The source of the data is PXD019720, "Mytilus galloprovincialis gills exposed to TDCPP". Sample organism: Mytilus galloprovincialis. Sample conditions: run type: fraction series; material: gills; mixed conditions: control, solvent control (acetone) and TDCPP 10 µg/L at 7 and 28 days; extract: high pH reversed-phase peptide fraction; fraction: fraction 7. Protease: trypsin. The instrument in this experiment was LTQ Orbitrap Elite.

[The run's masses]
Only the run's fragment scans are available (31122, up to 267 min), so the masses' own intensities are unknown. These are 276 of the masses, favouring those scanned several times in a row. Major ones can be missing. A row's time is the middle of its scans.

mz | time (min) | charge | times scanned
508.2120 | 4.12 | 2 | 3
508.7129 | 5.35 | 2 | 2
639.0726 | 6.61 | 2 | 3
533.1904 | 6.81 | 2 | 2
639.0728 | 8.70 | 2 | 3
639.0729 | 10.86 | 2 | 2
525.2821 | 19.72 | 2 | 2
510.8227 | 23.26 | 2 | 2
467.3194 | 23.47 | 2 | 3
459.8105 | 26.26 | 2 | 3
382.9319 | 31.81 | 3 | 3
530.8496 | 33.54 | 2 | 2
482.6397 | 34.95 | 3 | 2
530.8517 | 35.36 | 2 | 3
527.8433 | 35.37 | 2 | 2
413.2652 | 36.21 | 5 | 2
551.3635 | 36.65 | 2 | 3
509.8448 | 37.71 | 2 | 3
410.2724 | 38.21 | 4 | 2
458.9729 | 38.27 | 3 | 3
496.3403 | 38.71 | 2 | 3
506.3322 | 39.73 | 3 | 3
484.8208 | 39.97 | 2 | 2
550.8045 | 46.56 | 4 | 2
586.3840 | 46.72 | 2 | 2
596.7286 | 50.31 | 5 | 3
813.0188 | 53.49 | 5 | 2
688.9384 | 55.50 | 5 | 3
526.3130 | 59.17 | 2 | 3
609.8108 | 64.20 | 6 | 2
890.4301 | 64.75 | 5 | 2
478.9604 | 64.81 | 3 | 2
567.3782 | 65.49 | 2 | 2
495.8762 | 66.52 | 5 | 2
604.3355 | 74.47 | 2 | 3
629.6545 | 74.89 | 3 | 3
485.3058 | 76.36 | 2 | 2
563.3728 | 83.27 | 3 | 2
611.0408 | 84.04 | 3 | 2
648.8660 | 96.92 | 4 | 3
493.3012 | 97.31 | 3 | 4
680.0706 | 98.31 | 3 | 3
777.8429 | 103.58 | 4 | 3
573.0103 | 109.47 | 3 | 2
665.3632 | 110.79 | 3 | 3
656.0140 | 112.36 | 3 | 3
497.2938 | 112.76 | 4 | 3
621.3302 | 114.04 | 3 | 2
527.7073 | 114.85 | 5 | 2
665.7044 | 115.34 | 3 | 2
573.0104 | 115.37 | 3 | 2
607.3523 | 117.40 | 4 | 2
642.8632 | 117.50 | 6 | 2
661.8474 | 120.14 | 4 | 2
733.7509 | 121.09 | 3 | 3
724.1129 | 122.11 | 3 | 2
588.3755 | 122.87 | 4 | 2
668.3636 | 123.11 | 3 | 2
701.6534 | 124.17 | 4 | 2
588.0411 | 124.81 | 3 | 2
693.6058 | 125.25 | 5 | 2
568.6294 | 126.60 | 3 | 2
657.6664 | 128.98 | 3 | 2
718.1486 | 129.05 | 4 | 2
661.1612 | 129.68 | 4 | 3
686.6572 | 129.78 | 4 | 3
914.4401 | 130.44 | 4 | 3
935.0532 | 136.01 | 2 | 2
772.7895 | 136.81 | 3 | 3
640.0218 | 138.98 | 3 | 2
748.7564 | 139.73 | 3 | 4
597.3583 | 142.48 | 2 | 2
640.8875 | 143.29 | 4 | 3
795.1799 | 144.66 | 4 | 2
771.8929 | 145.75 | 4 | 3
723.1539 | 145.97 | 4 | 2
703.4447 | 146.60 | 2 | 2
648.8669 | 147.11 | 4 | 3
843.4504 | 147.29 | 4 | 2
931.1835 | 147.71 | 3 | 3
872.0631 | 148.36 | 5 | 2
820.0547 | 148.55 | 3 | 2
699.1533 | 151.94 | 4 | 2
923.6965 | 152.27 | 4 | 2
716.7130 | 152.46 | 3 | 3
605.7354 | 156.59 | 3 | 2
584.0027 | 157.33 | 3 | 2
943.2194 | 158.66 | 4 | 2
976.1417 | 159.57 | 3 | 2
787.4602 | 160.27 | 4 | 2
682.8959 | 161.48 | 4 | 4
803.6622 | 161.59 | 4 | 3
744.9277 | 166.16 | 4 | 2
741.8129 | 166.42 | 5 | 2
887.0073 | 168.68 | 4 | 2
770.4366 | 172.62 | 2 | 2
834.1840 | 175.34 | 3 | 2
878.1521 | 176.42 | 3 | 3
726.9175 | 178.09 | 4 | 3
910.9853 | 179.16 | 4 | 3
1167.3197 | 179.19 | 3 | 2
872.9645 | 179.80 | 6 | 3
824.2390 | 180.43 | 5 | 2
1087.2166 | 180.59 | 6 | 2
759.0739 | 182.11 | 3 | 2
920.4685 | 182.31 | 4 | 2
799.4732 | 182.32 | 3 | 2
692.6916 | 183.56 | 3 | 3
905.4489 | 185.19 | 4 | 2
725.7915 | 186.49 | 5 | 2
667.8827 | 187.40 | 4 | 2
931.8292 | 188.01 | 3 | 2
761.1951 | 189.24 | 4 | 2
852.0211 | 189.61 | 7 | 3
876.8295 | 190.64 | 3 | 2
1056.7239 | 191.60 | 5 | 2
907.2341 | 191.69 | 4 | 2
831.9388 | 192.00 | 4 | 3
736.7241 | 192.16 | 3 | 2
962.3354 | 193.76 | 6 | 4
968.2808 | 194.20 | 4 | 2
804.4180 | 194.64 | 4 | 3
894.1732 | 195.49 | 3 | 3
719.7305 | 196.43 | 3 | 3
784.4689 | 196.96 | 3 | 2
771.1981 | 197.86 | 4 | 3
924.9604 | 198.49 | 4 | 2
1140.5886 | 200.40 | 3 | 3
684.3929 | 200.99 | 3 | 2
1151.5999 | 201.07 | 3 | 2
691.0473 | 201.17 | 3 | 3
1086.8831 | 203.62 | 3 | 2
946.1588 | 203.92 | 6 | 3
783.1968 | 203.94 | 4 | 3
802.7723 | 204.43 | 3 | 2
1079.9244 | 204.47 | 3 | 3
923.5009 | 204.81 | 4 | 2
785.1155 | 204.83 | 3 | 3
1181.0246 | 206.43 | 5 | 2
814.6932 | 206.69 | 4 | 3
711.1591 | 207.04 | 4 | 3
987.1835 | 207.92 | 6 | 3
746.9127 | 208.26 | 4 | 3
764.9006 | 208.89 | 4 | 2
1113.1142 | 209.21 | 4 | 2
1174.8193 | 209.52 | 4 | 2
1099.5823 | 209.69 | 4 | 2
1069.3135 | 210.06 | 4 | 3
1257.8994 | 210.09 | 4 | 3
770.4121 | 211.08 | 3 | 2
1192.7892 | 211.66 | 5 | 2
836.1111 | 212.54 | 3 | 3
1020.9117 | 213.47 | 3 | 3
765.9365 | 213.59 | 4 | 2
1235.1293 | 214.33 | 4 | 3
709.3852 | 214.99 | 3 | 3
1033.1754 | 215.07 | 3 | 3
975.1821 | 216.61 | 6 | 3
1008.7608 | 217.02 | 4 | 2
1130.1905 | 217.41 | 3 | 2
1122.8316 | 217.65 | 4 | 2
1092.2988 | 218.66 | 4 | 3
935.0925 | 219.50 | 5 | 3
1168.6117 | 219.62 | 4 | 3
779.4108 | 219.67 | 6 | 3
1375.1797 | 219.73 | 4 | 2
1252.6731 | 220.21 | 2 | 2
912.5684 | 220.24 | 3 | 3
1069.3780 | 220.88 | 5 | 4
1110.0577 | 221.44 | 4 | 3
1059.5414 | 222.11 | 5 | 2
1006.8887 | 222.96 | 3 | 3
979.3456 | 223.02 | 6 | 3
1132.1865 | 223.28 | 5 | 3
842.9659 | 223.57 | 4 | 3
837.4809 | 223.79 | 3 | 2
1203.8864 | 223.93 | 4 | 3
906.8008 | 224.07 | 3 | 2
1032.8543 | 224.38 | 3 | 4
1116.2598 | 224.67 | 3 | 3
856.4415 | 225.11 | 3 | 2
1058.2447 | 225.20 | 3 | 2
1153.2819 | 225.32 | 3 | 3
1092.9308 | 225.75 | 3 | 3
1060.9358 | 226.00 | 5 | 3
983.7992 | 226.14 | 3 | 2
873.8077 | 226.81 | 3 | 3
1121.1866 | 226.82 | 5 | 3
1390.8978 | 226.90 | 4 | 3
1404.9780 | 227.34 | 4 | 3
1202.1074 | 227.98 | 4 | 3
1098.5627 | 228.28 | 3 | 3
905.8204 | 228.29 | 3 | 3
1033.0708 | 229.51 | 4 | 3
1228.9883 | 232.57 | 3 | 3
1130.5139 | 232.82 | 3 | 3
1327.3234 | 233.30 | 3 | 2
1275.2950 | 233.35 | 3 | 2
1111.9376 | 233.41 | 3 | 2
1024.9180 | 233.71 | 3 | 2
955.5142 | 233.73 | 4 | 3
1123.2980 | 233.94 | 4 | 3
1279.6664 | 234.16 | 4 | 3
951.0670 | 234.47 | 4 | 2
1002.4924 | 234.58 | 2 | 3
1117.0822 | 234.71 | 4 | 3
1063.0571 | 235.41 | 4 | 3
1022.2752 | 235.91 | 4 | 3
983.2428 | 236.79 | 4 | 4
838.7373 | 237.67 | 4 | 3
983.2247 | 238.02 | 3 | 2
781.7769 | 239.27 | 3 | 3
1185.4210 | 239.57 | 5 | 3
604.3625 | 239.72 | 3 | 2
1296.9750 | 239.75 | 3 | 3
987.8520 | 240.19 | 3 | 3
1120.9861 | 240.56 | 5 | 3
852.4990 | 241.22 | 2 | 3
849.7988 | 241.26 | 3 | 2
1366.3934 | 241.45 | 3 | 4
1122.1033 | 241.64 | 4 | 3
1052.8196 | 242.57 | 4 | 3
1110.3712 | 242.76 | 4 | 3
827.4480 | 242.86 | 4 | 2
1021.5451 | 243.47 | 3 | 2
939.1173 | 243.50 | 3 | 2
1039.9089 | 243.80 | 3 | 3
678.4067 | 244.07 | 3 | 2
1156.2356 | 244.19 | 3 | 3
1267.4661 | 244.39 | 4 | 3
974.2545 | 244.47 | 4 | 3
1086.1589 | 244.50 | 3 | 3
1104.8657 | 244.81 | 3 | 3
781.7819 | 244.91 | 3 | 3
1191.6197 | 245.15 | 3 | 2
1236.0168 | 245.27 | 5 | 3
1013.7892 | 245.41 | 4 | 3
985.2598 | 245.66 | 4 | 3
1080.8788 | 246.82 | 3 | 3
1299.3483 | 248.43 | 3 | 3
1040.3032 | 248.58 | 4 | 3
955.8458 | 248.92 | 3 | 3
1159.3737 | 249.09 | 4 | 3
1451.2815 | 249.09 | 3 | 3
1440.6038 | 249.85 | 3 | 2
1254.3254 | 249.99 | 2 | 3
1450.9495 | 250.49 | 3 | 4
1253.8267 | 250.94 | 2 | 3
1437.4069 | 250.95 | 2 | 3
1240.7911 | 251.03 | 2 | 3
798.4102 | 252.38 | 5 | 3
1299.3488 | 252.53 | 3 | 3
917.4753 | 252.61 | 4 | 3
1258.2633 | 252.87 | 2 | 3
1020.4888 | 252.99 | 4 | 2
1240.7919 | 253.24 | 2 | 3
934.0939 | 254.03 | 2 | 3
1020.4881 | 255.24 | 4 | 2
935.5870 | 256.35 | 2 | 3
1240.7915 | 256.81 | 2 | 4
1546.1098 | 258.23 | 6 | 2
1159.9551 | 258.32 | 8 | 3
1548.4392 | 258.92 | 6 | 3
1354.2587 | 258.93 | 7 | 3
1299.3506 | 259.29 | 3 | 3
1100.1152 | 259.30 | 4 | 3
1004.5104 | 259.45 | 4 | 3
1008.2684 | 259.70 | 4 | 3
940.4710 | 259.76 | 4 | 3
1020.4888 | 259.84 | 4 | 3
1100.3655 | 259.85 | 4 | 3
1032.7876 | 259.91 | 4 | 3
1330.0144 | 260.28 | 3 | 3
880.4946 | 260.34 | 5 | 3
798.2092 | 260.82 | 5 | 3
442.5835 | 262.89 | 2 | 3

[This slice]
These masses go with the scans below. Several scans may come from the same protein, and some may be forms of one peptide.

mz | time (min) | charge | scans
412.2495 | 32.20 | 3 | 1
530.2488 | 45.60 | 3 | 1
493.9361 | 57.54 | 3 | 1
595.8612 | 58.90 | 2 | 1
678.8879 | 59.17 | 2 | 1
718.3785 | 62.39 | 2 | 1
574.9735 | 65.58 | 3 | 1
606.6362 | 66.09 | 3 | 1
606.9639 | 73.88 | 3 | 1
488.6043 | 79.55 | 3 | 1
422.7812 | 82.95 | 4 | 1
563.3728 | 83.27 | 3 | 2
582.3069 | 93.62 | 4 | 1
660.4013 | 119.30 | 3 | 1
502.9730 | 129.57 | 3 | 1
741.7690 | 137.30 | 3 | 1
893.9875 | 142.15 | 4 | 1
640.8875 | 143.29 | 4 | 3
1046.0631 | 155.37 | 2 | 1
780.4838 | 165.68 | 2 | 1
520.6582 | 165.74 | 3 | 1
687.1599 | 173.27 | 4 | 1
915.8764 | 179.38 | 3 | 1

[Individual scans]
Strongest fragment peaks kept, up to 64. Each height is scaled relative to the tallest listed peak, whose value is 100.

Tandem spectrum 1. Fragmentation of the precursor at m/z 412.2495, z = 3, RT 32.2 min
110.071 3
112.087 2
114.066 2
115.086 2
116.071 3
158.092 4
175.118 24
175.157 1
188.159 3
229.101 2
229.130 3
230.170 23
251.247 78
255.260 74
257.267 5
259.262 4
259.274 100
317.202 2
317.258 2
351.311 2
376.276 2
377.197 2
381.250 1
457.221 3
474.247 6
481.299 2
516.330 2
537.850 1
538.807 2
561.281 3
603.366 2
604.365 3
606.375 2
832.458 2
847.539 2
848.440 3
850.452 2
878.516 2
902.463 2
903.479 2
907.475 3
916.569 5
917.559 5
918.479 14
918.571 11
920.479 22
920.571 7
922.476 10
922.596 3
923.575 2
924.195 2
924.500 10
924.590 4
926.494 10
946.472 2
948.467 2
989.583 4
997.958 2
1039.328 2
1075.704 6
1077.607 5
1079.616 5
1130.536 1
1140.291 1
First choice: [TMT6plex]-SK[TMT6plex]SPMAR - highly likely
Peak identities: 112.09 imm(R-NH3), 158.09 y1-NH3, 175.12 y1, 229.13 y2-NH3, 230.17 intact tag, 317.20 b1, 377.20 y3, 381.25 b3 2+, 457.22 y4-NH3, 474.25 y4, 561.28 y5, 989.58 b5

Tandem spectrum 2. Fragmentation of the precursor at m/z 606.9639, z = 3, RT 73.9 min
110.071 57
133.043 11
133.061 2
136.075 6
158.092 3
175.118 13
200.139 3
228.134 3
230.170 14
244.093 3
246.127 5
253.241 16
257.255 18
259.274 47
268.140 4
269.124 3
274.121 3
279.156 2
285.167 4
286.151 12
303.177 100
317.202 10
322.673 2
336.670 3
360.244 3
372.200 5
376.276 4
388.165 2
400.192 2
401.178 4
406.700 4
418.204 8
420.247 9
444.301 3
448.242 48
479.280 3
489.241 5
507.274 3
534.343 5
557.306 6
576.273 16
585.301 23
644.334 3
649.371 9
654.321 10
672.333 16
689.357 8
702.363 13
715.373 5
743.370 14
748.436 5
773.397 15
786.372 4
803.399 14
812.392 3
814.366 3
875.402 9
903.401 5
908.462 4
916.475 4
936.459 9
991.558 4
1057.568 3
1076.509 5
First choice: [TMT6plex]-SMHSAC[Carbamidomethyl]LNLSAN[Deamidated]QR - almost certain
Peak identities: 110.07 imm(H), 133.04 imm(C(cam)), 158.09 y1-NH3, 175.12 y1, 200.14 internal LN-CO, 228.13 internal LN, 230.17 intact tag, 244.09 internal N[Deamidated]Q, 246.13 internal C[Carbamidomethyl]L-CO, 274.12 internal C[Carbamidomethyl]L, 285.17 y2-H2O, 286.15 y2-NH3, 303.18 y2, 317.20 b1, 336.67 b4 2+, 388.17 internal C[Carbamidomethyl]LN, 400.19 y3-H2O, 401.18 y3-NH3, 418.20 y3, 420.25 a2, 448.24 b2, 489.24 y4, 557.31 a3, 576.27 y5, 585.30 b3, 644.33 a4, 654.32 b4-H2O, 672.33 b4, 689.36 y6, 715.37 a5, 743.37 b5, 786.37 y7-NH3, 803.40 y7, 814.37 b13-NH3 2+, 875.40 a6, 903.40 b6, 916.48 y8, 1076.51 y9

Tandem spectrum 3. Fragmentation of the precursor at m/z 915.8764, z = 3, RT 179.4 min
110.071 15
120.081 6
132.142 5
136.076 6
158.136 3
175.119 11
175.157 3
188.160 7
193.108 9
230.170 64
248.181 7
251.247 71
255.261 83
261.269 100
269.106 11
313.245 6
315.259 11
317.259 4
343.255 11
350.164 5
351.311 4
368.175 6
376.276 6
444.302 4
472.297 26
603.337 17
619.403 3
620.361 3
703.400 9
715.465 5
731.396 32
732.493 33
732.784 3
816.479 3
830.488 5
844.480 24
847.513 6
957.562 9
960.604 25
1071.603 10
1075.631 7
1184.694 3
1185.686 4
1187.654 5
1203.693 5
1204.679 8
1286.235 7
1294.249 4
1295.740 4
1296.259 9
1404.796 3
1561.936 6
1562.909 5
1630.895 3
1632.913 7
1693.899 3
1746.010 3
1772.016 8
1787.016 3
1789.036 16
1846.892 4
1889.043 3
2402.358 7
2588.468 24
First choice: [TMT6plex]-LEMQIINLK[TMT6plex]EDLDLSK[TMT6plex]R - almost certain
Peak identities: 175.12 y1, 230.17 intact tag, 315.26 a1, 343.26 b1, 444.30 a2, 472.30 b2, 603.34 b3, 619.40 y3, 703.40 a4, 715.47 y4-NH3, 731.40 b4, 732.49 y4, 830.49 y5-NH3, 844.48 b5, 847.51 y5, 957.56 b6, 960.60 y6, 1071.60 b7, 1075.63 y7, 1184.69 b8, 1187.65 y8-NH3, 1204.68 y8, 1561.94 y9, 1772.02 y11-NH3, 1789.04 y11

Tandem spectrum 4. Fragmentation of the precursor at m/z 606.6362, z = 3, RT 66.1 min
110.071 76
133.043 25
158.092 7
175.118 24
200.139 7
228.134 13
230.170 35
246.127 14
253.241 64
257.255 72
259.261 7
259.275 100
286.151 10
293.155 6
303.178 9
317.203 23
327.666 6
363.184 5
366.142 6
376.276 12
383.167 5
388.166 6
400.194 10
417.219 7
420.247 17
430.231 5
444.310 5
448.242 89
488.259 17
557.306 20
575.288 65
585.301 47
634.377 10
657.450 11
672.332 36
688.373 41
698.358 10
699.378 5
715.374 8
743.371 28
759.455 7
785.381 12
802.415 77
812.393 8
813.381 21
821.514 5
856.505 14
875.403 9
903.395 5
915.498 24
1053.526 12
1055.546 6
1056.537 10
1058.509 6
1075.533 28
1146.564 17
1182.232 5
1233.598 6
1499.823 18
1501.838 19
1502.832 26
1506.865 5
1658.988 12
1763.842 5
Compared with scan 2, the neutral mass is about 0.98 Da lighter. Shared peaks include that scan's b1, b2, b3, b4, b5, b6, y1 and y2. Shifted by that mass: scan 2's y3 to 417.22, y4 to 488.26, y5 to 575.29, y6 to 688.37, y7 to 802.42.
First choice: [TMT6plex]-SMHSAC[Carbamidomethyl]LNLSANQR - almost certain
Peak identities: 110.07 imm(H), 133.04 imm(C(cam)), 158.09 y1-NH3, 175.12 y1, 200.14 internal LN-CO, 228.13 internal LN, 230.17 intact tag, 286.15 y2-NH3, 293.16 b3 2+, 303.18 y2, 317.20 b1, 327.67 b4-H2O 2+, 363.18 b5-H2O 2+, 388.17 internal C[Carbamidomethyl]LN, 400.19 y3-NH3, 417.22 y3, 420.25 a2, 430.23 b2-H2O, 448.24 b2, 488.26 y4, 557.31 a3, 575.29 y5, 585.30 b3, 672.33 b4, 688.37 y6, 715.37 a5, 743.37 b5, 785.38 y7-NH3, 802.42 y7, 813.38 b13-H2O 2+, 875.40 a6, 903.40 b6, 915.50 y8, 1058.51 y9-NH3, 1075.53 y9, 1146.56 y10, 1233.60 y11

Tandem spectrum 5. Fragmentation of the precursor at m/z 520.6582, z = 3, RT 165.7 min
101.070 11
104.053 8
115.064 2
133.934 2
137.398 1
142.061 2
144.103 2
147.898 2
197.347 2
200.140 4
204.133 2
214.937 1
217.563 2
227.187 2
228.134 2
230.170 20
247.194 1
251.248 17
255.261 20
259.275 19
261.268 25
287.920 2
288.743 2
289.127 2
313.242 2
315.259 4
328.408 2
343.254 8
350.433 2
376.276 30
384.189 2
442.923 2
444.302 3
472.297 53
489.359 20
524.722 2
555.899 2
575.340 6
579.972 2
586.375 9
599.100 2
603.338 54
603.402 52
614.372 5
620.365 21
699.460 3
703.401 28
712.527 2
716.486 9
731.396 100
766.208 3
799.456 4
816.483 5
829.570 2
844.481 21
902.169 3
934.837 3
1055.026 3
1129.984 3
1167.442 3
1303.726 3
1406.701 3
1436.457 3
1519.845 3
Against scan 3, the neutral mass is about 1185.65 Da lighter. The peaks in common include that scan's b1, b2, b3, b4 and b5. Moved by the same mass: scan 3's y9 to 376.28 (y1 here).
First choice: [TMT6plex]-LEMQIINLK[TMT6plex] - almost certain
Peak identities: 101.07 imm(Q), 104.05 imm(M), 200.14 internal IN-CO, 228.13 internal IN, 230.17 intact tag, 315.26 a1, 343.25 b1, 376.28 y1, 444.30 a2, 472.30 b2, 489.36 y2, 575.34 a3, 586.38 y3-NH3, 603.34 b3, 603.40 y3, 699.46 y4-NH3, 703.40 a4, 716.49 y4, 731.40 b4, 816.48 a5, 829.57 y5, 844.48 b5

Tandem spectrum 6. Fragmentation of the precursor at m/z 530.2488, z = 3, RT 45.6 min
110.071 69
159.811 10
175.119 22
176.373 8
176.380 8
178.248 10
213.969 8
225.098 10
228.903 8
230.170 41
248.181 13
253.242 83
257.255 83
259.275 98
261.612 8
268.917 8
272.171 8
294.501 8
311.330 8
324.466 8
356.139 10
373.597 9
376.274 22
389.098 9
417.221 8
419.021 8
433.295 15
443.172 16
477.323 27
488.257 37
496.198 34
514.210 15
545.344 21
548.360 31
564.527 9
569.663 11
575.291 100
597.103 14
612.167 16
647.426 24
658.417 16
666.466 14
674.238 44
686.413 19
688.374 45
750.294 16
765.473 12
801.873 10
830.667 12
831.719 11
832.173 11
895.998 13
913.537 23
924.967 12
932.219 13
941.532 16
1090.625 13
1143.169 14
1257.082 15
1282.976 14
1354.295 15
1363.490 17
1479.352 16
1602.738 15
Against scan 4, this peptide measures about 229.16 Da lighter. The peaks in common include that scan's y1, y3, y4, y5 and y6. Moved by the same mass: scan 4's b3 to 356.14, b4 to 443.17, b5 to 514.21, b6 to 674.24.
First choice: SMHSAC[Carbamidomethyl]LNLSANQR - almost certain
Peak identities: 110.07 imm(H), 175.12 y1, 356.14 b3, 417.22 y3, 443.17 b4, 488.26 y4, 496.20 b5-H2O, 514.21 b5, 575.29 y5, 674.24 b6, 688.37 y6

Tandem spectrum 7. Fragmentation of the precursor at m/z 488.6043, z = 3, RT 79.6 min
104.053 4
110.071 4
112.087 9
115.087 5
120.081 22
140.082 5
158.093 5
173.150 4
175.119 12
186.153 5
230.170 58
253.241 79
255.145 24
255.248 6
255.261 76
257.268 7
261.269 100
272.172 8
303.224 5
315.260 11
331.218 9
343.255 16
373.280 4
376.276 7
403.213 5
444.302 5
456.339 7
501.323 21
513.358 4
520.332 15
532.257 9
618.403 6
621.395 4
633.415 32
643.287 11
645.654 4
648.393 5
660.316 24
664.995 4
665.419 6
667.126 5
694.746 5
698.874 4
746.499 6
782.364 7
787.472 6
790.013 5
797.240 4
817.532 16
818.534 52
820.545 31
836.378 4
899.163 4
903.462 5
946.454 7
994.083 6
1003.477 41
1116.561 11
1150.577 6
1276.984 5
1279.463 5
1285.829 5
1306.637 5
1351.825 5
First choice: [TMT6plex]-TIGFRQEMPR - almost certain
Peak identities: 104.05 imm(M), 112.09 imm(R-NH3), 120.08 imm(F), 158.09 y1-NH3, 175.12 y1, 230.17 intact tag, 255.15 y2-NH3, 272.17 y2, 303.22 a1, 331.22 b1, 403.21 y3, 444.30 b2, 501.32 b3, 532.26 y4, 643.29 y5-NH3, 648.39 b4, 660.32 y5, 787.47 b5-NH3, 946.45 y7-NH3, 1003.48 y8-NH3, 1116.56 y9-NH3

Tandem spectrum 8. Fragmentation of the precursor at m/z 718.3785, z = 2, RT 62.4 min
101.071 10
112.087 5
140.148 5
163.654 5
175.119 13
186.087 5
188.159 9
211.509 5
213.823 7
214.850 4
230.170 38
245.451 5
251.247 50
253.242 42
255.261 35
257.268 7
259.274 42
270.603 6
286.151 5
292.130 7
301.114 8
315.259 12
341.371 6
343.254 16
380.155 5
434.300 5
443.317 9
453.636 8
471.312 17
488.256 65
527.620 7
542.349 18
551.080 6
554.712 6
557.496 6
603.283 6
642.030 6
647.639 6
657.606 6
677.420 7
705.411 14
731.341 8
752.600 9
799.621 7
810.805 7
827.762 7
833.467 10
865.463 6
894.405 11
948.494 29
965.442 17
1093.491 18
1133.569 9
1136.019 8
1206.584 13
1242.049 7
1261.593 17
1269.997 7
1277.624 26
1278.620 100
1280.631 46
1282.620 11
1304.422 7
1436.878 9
First choice: [TMT6plex]-LQAYQDGQQR - almost certain
Peak identities: 101.07 imm(Q), 112.09 imm(R-NH3), 175.12 y1, 230.17 intact tag, 286.15 y2-NH3, 301.11 internal QDG, 315.26 a1, 343.25 b1, 443.32 a2, 471.31 b2, 488.26 y4, 542.35 b3, 603.28 y5, 677.42 a4, 705.41 b4, 731.34 y6, 833.47 b5, 894.41 y7, 948.49 b6, 965.44 y8, 1093.49 y9, 1133.57 b8

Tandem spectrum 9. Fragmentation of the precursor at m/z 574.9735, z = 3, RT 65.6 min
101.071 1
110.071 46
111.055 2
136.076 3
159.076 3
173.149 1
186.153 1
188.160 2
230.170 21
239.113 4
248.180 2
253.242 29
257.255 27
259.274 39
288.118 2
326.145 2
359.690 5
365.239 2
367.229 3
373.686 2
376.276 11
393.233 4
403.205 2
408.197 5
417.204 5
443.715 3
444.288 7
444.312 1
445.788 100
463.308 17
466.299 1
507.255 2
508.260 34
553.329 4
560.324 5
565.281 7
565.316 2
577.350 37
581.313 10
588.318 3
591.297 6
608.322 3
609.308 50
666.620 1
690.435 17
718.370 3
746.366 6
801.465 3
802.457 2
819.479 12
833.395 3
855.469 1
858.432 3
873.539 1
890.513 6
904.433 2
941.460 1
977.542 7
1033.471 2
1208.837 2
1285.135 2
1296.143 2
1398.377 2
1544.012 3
First choice: [TMT6plex]-YDTHSAELNSK[TMT6plex] - almost certain
Peak identities: 110.07 imm(H), 136.08 imm(Y), 159.08 internal SA, 230.17 intact tag, 239.11 internal TH, 288.12 internal SAE, 326.15 internal THS, 365.24 a1, 373.69 b4 2+, 376.28 y1, 393.23 b1, 408.20 b5-H2O 2+, 417.20 b5 2+, 443.72 b6-H2O 2+, 463.31 y2, 508.26 b2, 560.32 y3-NH3, 577.35 y3, 581.31 a3, 591.30 b3-H2O, 609.31 b3, 690.44 y4, 718.37 a4, 746.37 b4, 801.47 y5-H2O, 802.46 y5-NH3, 819.48 y5, 833.40 b5, 890.51 y6, 904.43 b6, 977.54 y7, 1033.47 b7

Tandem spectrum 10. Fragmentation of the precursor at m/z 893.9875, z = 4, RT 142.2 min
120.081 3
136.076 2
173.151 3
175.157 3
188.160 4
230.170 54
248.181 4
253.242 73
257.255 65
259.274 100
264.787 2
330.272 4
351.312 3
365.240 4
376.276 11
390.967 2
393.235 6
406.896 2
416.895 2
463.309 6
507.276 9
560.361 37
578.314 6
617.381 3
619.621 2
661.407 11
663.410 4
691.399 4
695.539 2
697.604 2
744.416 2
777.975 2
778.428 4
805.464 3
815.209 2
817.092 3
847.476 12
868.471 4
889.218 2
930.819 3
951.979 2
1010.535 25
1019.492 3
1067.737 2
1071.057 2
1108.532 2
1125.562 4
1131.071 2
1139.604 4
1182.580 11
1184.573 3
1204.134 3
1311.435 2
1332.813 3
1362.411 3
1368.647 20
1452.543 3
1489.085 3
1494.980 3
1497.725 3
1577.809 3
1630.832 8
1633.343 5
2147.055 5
First choice: [TMT6plex]-YNALSDK[TMT6plex]LEQNLK[TMT6plex]GEGDYGETPSK[TMT6plex] - almost certain
Peak identities: 136.08 imm(Y), 230.17 intact tag, 365.24 a1, 376.28 y1, 393.24 b1, 463.31 y2, 507.28 b2, 560.36 y3, 578.31 b3, 661.41 y4, 691.40 b4, 778.43 b5, 847.48 y6, 1010.54 y7, 1108.53 y8-NH3, 1125.56 y8, 1182.58 y9, 1368.65 y11

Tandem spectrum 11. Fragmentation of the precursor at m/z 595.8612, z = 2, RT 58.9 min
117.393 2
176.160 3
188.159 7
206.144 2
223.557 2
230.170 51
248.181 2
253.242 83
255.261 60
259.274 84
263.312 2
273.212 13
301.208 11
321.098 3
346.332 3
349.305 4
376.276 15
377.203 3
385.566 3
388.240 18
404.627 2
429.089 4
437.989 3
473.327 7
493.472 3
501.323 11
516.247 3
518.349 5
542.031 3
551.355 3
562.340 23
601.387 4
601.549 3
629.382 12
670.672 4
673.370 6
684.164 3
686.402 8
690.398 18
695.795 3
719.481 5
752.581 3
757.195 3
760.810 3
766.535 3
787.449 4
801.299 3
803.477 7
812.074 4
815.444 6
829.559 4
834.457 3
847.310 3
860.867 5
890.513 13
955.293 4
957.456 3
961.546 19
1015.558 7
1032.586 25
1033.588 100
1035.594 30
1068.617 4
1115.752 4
First choice: [TMT6plex]-ASLQGEK[TMT6plex] - almost certain
Peak identities: 230.17 intact tag, 273.21 a1, 301.21 b1, 376.28 y1, 388.24 b2, 473.33 a3, 501.32 b3, 562.34 y3, 601.39 a4, 629.38 b4, 673.37 y4-NH3, 686.40 b5, 690.40 y4, 787.45 a6, 803.48 y5, 815.44 b6, 890.51 y6

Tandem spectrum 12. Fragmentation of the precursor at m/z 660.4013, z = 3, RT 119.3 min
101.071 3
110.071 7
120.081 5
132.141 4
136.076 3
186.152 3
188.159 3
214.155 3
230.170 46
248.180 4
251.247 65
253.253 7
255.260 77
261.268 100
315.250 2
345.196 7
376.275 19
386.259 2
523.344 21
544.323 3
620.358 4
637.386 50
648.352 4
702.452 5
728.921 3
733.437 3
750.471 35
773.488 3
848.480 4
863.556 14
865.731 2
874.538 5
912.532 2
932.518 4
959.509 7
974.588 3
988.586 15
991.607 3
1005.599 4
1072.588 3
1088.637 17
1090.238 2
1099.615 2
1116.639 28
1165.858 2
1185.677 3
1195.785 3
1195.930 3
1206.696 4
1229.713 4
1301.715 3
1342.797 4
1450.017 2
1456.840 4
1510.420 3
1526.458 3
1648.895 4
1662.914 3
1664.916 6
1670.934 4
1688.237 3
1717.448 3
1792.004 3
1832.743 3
First choice: [TMT6plex]-DK[TMT6plex]ATNQLLNFK[TMT6plex] - almost certain
Peak identities: 101.07 imm(Q), 120.08 imm(F), 230.17 intact tag, 345.20 b1, 376.28 y1, 523.34 y2, 620.36 y3-NH3, 637.39 y3, 702.45 b2, 728.92 b9 2+, 733.44 y4-NH3, 750.47 y4, 773.49 b3, 863.56 y5, 874.54 b4, 974.59 y6-NH3, 988.59 b5, 991.61 y6, 1088.64 y7-NH3, 1099.62 b6-NH3, 1116.64 b6, 1206.70 y8, 1229.71 b7, 1342.80 b8, 1456.84 b9

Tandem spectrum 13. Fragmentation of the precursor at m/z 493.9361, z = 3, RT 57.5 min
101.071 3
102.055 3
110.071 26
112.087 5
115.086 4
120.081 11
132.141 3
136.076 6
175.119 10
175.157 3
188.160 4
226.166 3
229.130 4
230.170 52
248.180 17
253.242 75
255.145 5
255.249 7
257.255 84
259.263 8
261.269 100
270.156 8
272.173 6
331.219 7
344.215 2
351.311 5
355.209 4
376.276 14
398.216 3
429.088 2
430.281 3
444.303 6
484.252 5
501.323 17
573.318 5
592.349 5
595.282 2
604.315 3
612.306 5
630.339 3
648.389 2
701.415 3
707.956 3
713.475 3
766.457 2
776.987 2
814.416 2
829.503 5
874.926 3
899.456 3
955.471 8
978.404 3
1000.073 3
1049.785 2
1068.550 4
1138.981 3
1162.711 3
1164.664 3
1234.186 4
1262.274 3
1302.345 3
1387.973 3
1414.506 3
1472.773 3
Relative to scan 7, this peptide measures about 16.00 Da heavier. Recurring here: scan 7's b1, b2, b3, b4, y1 and y2.
First choice: [TMT6plex]-TIGFRQEM[Oxidation]PR - highly likely
Peak identities: 101.07 imm(Q), 102.06 imm(E), 112.09 imm(R-NH3), 120.08 imm(F), 175.12 y1, 230.17 intact tag, 255.15 y2-NH3, 272.17 y2, 331.22 b1, 355.21 y3-CH4SO, 444.30 b2, 484.25 y4-CH4SO, 501.32 b3, 648.39 b4

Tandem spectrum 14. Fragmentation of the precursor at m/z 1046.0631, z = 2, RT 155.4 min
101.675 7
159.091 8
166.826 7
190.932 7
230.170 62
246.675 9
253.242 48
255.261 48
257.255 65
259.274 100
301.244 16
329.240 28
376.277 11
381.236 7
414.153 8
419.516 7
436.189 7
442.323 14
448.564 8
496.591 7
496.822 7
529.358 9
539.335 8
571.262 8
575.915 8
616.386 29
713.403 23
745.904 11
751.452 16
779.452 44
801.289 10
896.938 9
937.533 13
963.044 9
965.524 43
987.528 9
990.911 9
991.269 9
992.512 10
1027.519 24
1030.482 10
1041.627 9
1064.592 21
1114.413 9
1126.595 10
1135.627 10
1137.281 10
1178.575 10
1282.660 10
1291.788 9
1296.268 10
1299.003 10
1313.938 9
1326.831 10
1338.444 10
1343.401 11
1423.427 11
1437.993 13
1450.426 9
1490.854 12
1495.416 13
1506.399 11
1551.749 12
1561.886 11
First choice: [TMT6plex]-VLSSYWVAQDSSYK[TMT6plex] - almost certain
Peak identities: 159.09 imm(W), 230.17 intact tag, 301.24 a1, 329.24 b1, 376.28 y1, 442.32 b2, 529.36 b3, 539.34 y2, 616.39 b4, 713.40 y4, 751.45 a5, 779.45 b5, 937.53 a6, 965.52 b6, 1027.52 y7, 1064.59 b7, 1126.60 y8, 1135.63 b8

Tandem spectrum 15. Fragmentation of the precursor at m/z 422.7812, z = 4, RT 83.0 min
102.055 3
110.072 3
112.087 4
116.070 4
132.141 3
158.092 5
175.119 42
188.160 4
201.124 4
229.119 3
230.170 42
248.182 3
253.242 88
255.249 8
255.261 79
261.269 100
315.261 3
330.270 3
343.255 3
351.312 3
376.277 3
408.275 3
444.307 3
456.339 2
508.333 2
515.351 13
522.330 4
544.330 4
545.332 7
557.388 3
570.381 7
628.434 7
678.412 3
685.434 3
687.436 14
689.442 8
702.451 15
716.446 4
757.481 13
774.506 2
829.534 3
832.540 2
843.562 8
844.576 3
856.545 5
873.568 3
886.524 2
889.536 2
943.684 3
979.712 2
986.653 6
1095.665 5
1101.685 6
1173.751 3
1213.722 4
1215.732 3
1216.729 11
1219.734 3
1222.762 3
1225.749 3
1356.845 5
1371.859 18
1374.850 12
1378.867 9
First choice: [TMT6plex]-K[TMT6plex]DIVELK[TMT6plex]R - almost certain
Peak identities: 102.06 imm(E), 112.09 imm(R-NH3), 158.09 y1-NH3, 175.12 y1, 230.17 intact tag, 408.28 b3 2+, 515.35 y2-NH3, 522.33 b5 2+, 628.43 y3-NH3, 685.43 b2-NH3, 702.45 b2, 757.48 y4-NH3, 774.51 y4, 856.55 y5-NH3, 873.57 y5, 986.65 y6, 1101.69 y7

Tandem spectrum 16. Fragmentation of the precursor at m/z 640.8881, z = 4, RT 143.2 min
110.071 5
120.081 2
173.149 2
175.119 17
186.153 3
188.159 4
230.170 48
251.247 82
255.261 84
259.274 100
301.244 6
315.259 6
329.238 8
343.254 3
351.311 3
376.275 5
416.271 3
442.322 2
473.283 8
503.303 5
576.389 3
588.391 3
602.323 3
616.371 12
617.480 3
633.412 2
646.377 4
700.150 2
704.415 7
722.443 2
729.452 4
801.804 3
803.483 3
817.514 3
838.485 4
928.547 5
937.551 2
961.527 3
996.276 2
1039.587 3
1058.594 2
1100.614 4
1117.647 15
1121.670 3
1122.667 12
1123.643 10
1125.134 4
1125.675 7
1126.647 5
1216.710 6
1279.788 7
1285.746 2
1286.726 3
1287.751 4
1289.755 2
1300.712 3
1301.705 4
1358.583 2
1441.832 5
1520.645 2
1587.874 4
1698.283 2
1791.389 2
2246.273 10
First choice: [TMT6plex]-VSSIK[TMT6plex]EELVGTK[TMT6plex]EALNR - almost certain
Peak identities: 175.12 y1, 230.17 intact tag, 301.24 a1, 329.24 b1, 416.27 b2, 473.28 y4, 503.30 b3, 602.32 y5, 616.37 b7 2+, 722.44 b9 2+, 1100.61 y8-NH3, 1117.65 y8, 1216.71 y9, 1441.83 y11-NH3, 1587.87 y12

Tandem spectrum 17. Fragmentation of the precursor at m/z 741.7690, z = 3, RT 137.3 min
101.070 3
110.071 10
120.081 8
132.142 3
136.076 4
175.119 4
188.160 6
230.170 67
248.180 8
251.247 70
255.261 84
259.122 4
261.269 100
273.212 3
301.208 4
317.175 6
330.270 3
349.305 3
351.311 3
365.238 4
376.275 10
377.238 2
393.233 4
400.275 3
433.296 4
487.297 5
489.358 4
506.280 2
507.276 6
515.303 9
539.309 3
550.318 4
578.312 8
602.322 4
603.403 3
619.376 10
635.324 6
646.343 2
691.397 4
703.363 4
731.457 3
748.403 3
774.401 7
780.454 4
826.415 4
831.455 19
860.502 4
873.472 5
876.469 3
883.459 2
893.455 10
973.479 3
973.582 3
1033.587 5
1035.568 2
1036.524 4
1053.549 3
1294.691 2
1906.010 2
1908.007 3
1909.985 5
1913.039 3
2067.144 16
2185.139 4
Against scan 10, the neutral mass is about 1349.64 Da lighter. Recurring here: scan 10's b1, b2, b3, b4 and y1.
First choice: [TMT6plex]-YNALSDK[TMT6plex]LEQNLK[TMT6plex] - highly likely
Peak identities: 101.07 imm(Q), 136.08 imm(Y), 230.17 intact tag, 365.24 a1, 376.28 y1, 393.23 b1, 487.30 y6 2+, 489.36 y2, 507.28 b2, 550.32 a3, 578.31 b3, 603.40 y3, 691.40 b4, 731.46 y4, 860.50 y5, 893.46 b6, 973.58 y6

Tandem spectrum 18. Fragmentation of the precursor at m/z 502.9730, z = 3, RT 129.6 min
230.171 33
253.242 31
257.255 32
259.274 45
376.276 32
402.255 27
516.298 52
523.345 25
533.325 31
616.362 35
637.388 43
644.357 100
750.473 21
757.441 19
Against scan 12, the neutral mass is about 472.28 Da lighter. Recurring here: scan 12's y1, y2, y3 and y4. Shifted by that mass: scan 12's b4 to 402.26 (b2 here), b5 to 516.30 (b3 here), b6 to 644.36 (b4 here), b7 to 757.44 (b5 here).
First choice: [TMT6plex]-ATNQLLNFK[TMT6plex] - almost certain
Peak identities: 230.17 intact tag, 376.28 y1, 402.26 b2, 516.30 b3, 523.35 y2, 616.36 a4, 637.39 y3, 644.36 b4, 750.47 y4, 757.44 b5

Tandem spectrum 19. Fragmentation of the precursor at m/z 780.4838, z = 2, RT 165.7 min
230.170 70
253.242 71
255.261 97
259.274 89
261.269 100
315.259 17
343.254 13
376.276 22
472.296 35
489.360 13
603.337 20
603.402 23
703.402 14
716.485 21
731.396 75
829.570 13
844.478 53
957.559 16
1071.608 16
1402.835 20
The same neutral mass as scan 5, at another charge and at about the same time. Recurring here: that scan's b3, b4, b5, y1, y2, y3, y4 and y5.
First choice: [TMT6plex]-LEMQIINLK[TMT6plex] - almost certain
Peak identities: 230.17 intact tag, 315.26 a1, 343.25 b1, 376.28 y1, 472.30 b2, 489.36 y2, 603.34 b3, 603.40 y3, 703.40 a4, 716.49 y4, 731.40 b4, 829.57 y5, 844.48 b5, 957.56 b6, 1071.61 b7

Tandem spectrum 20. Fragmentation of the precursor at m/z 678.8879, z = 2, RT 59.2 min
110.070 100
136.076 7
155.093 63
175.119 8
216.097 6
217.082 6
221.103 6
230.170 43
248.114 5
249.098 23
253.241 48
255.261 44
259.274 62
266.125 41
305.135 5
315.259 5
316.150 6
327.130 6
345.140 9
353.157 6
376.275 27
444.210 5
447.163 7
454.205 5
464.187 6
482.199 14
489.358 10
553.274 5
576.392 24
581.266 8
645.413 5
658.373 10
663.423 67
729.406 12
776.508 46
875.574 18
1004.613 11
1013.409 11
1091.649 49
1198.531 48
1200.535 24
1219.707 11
First choice: HQSEVISSLK[TMT6plex] - almost certain
Peak identities: 110.07 imm(H), 216.10 internal QS, 217.08 internal SE, 230.17 intact tag, 248.11 b2-H2O, 249.10 b2-NH3, 266.13 b2, 316.15 internal SEV, 327.13 internal QSE-H2O, 345.14 internal QSE, 353.16 b3, 376.28 y1, 444.21 internal QSEV, 454.21 a4, 464.19 b4-H2O, 482.20 b4, 489.36 y2, 553.27 a5, 576.39 y3, 581.27 b5, 645.41 y4-H2O, 663.42 y4, 776.51 y5, 875.57 y6, 1004.61 y7, 1091.65 y8, 1219.71 y9

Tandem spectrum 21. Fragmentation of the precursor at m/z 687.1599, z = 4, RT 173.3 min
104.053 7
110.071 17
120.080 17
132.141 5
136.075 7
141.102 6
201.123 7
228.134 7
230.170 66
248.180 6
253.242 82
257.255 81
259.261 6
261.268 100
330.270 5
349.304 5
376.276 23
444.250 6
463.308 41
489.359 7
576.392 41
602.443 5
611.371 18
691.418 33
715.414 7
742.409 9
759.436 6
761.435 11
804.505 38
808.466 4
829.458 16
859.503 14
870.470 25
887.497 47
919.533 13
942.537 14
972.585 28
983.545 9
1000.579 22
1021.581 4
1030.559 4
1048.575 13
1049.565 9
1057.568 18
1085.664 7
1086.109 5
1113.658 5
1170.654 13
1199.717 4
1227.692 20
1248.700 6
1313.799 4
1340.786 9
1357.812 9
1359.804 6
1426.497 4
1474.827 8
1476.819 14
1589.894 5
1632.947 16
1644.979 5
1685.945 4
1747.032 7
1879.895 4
First choice: [TMT6plex]-RLEMQIINLK[TMT6plex]EDLDLSK[TMT6plex] - almost certain
Peak identities: 104.05 imm(M), 230.17 intact tag, 376.28 y1, 444.25 b5 2+, 463.31 y2, 576.39 y3, 611.37 b3-NH3, 691.42 y4, 715.41 internal LK[TMT6plex]ED, 742.41 b4-NH3, 759.44 b4, 804.51 y5, 808.47 y10-NH3 2+, 859.50 a5, 870.47 b5-NH3, 887.50 b5, 919.53 y6, 972.59 a6, 983.55 b6-NH3, 1000.58 b6, 1030.56 y7-H2O, 1048.58 y7, 1085.66 a7, 1113.66 b7, 1199.72 a8, 1227.69 b8, 1340.79 b9, 1632.95 y10

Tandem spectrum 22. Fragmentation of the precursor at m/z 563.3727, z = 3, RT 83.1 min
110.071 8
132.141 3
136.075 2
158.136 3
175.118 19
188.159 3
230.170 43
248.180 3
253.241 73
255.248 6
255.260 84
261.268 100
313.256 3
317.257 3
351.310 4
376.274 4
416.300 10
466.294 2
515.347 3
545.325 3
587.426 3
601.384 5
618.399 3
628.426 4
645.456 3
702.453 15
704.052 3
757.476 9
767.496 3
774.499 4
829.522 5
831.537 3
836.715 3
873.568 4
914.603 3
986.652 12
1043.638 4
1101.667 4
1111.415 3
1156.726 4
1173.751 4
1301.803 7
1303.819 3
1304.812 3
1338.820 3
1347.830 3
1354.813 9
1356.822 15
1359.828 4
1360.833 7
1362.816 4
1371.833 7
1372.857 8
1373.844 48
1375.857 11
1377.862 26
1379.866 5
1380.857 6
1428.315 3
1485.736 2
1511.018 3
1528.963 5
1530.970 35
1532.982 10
Same neutral mass as scan 15, at another charge and at about the same time. The peaks in common include scan 15's b2, y1, y4, y5, y6 and y7.
First choice: [TMT6plex]-K[TMT6plex]DIVELK[TMT6plex]R - highly likely
Peak identities: 175.12 y1, 230.17 intact tag, 515.35 y2-NH3, 587.43 b1, 628.43 y3-NH3, 645.46 y3, 702.45 b2, 757.48 y4-NH3, 774.50 y4, 873.57 y5, 914.60 b4, 986.65 y6, 1043.64 b5, 1101.67 y7, 1156.73 b6

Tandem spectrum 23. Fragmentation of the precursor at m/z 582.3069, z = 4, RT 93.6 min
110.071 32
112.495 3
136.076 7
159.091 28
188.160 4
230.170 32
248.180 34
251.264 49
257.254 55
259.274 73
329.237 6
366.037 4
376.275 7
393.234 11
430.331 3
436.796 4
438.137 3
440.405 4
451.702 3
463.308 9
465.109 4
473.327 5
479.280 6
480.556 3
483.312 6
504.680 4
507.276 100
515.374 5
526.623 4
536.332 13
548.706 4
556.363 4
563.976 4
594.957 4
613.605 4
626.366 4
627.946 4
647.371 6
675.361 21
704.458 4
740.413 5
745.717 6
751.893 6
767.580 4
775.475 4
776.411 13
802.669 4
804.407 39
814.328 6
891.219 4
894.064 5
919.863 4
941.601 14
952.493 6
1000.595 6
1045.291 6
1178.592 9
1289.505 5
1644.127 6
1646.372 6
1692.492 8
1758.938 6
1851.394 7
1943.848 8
First choice: not identified

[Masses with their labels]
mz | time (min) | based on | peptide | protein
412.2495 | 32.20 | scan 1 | [TMT6plex]-SK[TMT6plex]SPMAR | Rootletin (A0A8B6DTX0)
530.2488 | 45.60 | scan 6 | SMHSAC[Carbamidomethyl]LNLSANQR | Rootletin (A0A8B6DTX0)
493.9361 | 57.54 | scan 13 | [TMT6plex]-TIGFRQEM[Oxidation]PR | Rootletin (A0A8B6DTX0)
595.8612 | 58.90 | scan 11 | [TMT6plex]-ASLQGEK[TMT6plex] | Rootletin (A0A8B6DTX0)
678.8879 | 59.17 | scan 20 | HQSEVISSLK[TMT6plex] | Rootletin (A0A8B6DTX0)
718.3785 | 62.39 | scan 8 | [TMT6plex]-LQAYQDGQQR | Rootletin (A0A8B6DTX0)
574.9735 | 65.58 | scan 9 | [TMT6plex]-YDTHSAELNSK[TMT6plex] | Rootletin (A0A8B6DTX0)
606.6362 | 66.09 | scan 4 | [TMT6plex]-SMHSAC[Carbamidomethyl]LNLSANQR | Rootletin (A0A8B6DTX0)
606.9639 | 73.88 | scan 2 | [TMT6plex]-SMHSAC[Carbamidomethyl]LNLSAN[Deamidated]QR | Rootletin (A0A8B6DTX0)
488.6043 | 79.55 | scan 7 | [TMT6plex]-TIGFRQEMPR | Rootletin (A0A8B6DTX0)
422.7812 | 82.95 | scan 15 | [TMT6plex]-K[TMT6plex]DIVELK[TMT6plex]R | Rootletin (A0A8B6DTX0)
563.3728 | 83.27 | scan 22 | [TMT6plex]-K[TMT6plex]DIVELK[TMT6plex]R | Rootletin (A0A8B6DTX0)
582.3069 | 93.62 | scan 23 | unassigned | -
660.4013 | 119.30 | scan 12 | [TMT6plex]-DK[TMT6plex]ATNQLLNFK[TMT6plex] | Catalase (A0A8B6DVY1)
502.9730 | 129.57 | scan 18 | [TMT6plex]-ATNQLLNFK[TMT6plex] | Catalase (A0A8B6DVY1)
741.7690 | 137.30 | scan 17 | [TMT6plex]-YNALSDK[TMT6plex]LEQNLK[TMT6plex] | Rootletin (A0A8B6DTX0)
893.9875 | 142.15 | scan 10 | [TMT6plex]-YNALSDK[TMT6plex]LEQNLK[TMT6plex]GEGDYGETPSK[TMT6plex] | Rootletin (A0A8B6DTX0)
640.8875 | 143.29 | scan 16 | [TMT6plex]-VSSIK[TMT6plex]EELVGTK[TMT6plex]EALNR | Rootletin (A0A8B6DTX0)
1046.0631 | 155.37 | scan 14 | [TMT6plex]-VLSSYWVAQDSSYK[TMT6plex] | Ribosomal protein L15 (A0A8B6GIJ9)
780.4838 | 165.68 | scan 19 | [TMT6plex]-LEMQIINLK[TMT6plex] | Rootletin (A0A8B6DTX0)
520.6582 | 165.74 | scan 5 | [TMT6plex]-LEMQIINLK[TMT6plex] | Rootletin (A0A8B6DTX0)
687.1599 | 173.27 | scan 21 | [TMT6plex]-RLEMQIINLK[TMT6plex]EDLDLSK[TMT6plex] | Rootletin (A0A8B6DTX0)
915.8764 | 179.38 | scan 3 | [TMT6plex]-LEMQIINLK[TMT6plex]EDLDLSK[TMT6plex]R | Rootletin (A0A8B6DTX0)

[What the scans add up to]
- Scans 1, 2, 3, 4, 5, 6, 7, 8, 9, 10, 11, 13, 15, 16, 17, 19, 20, 21 and 22: 14 peptides of Rootletin (MGAL_10B030738, A0A8B6DTX0). These scans cover residues 136-159, 183-192, 372-385, 423-433, 543-549, 604-621, 714-730, 806-812, 933-942, 1235-1242 and 1482-1491 of its 1630 residues.
- Scans 12 and 18: 2 peptides of Catalase (MGAL_10B022940, A0A8B6DVY1). These scans cover residues 5-15 of its 262 residues.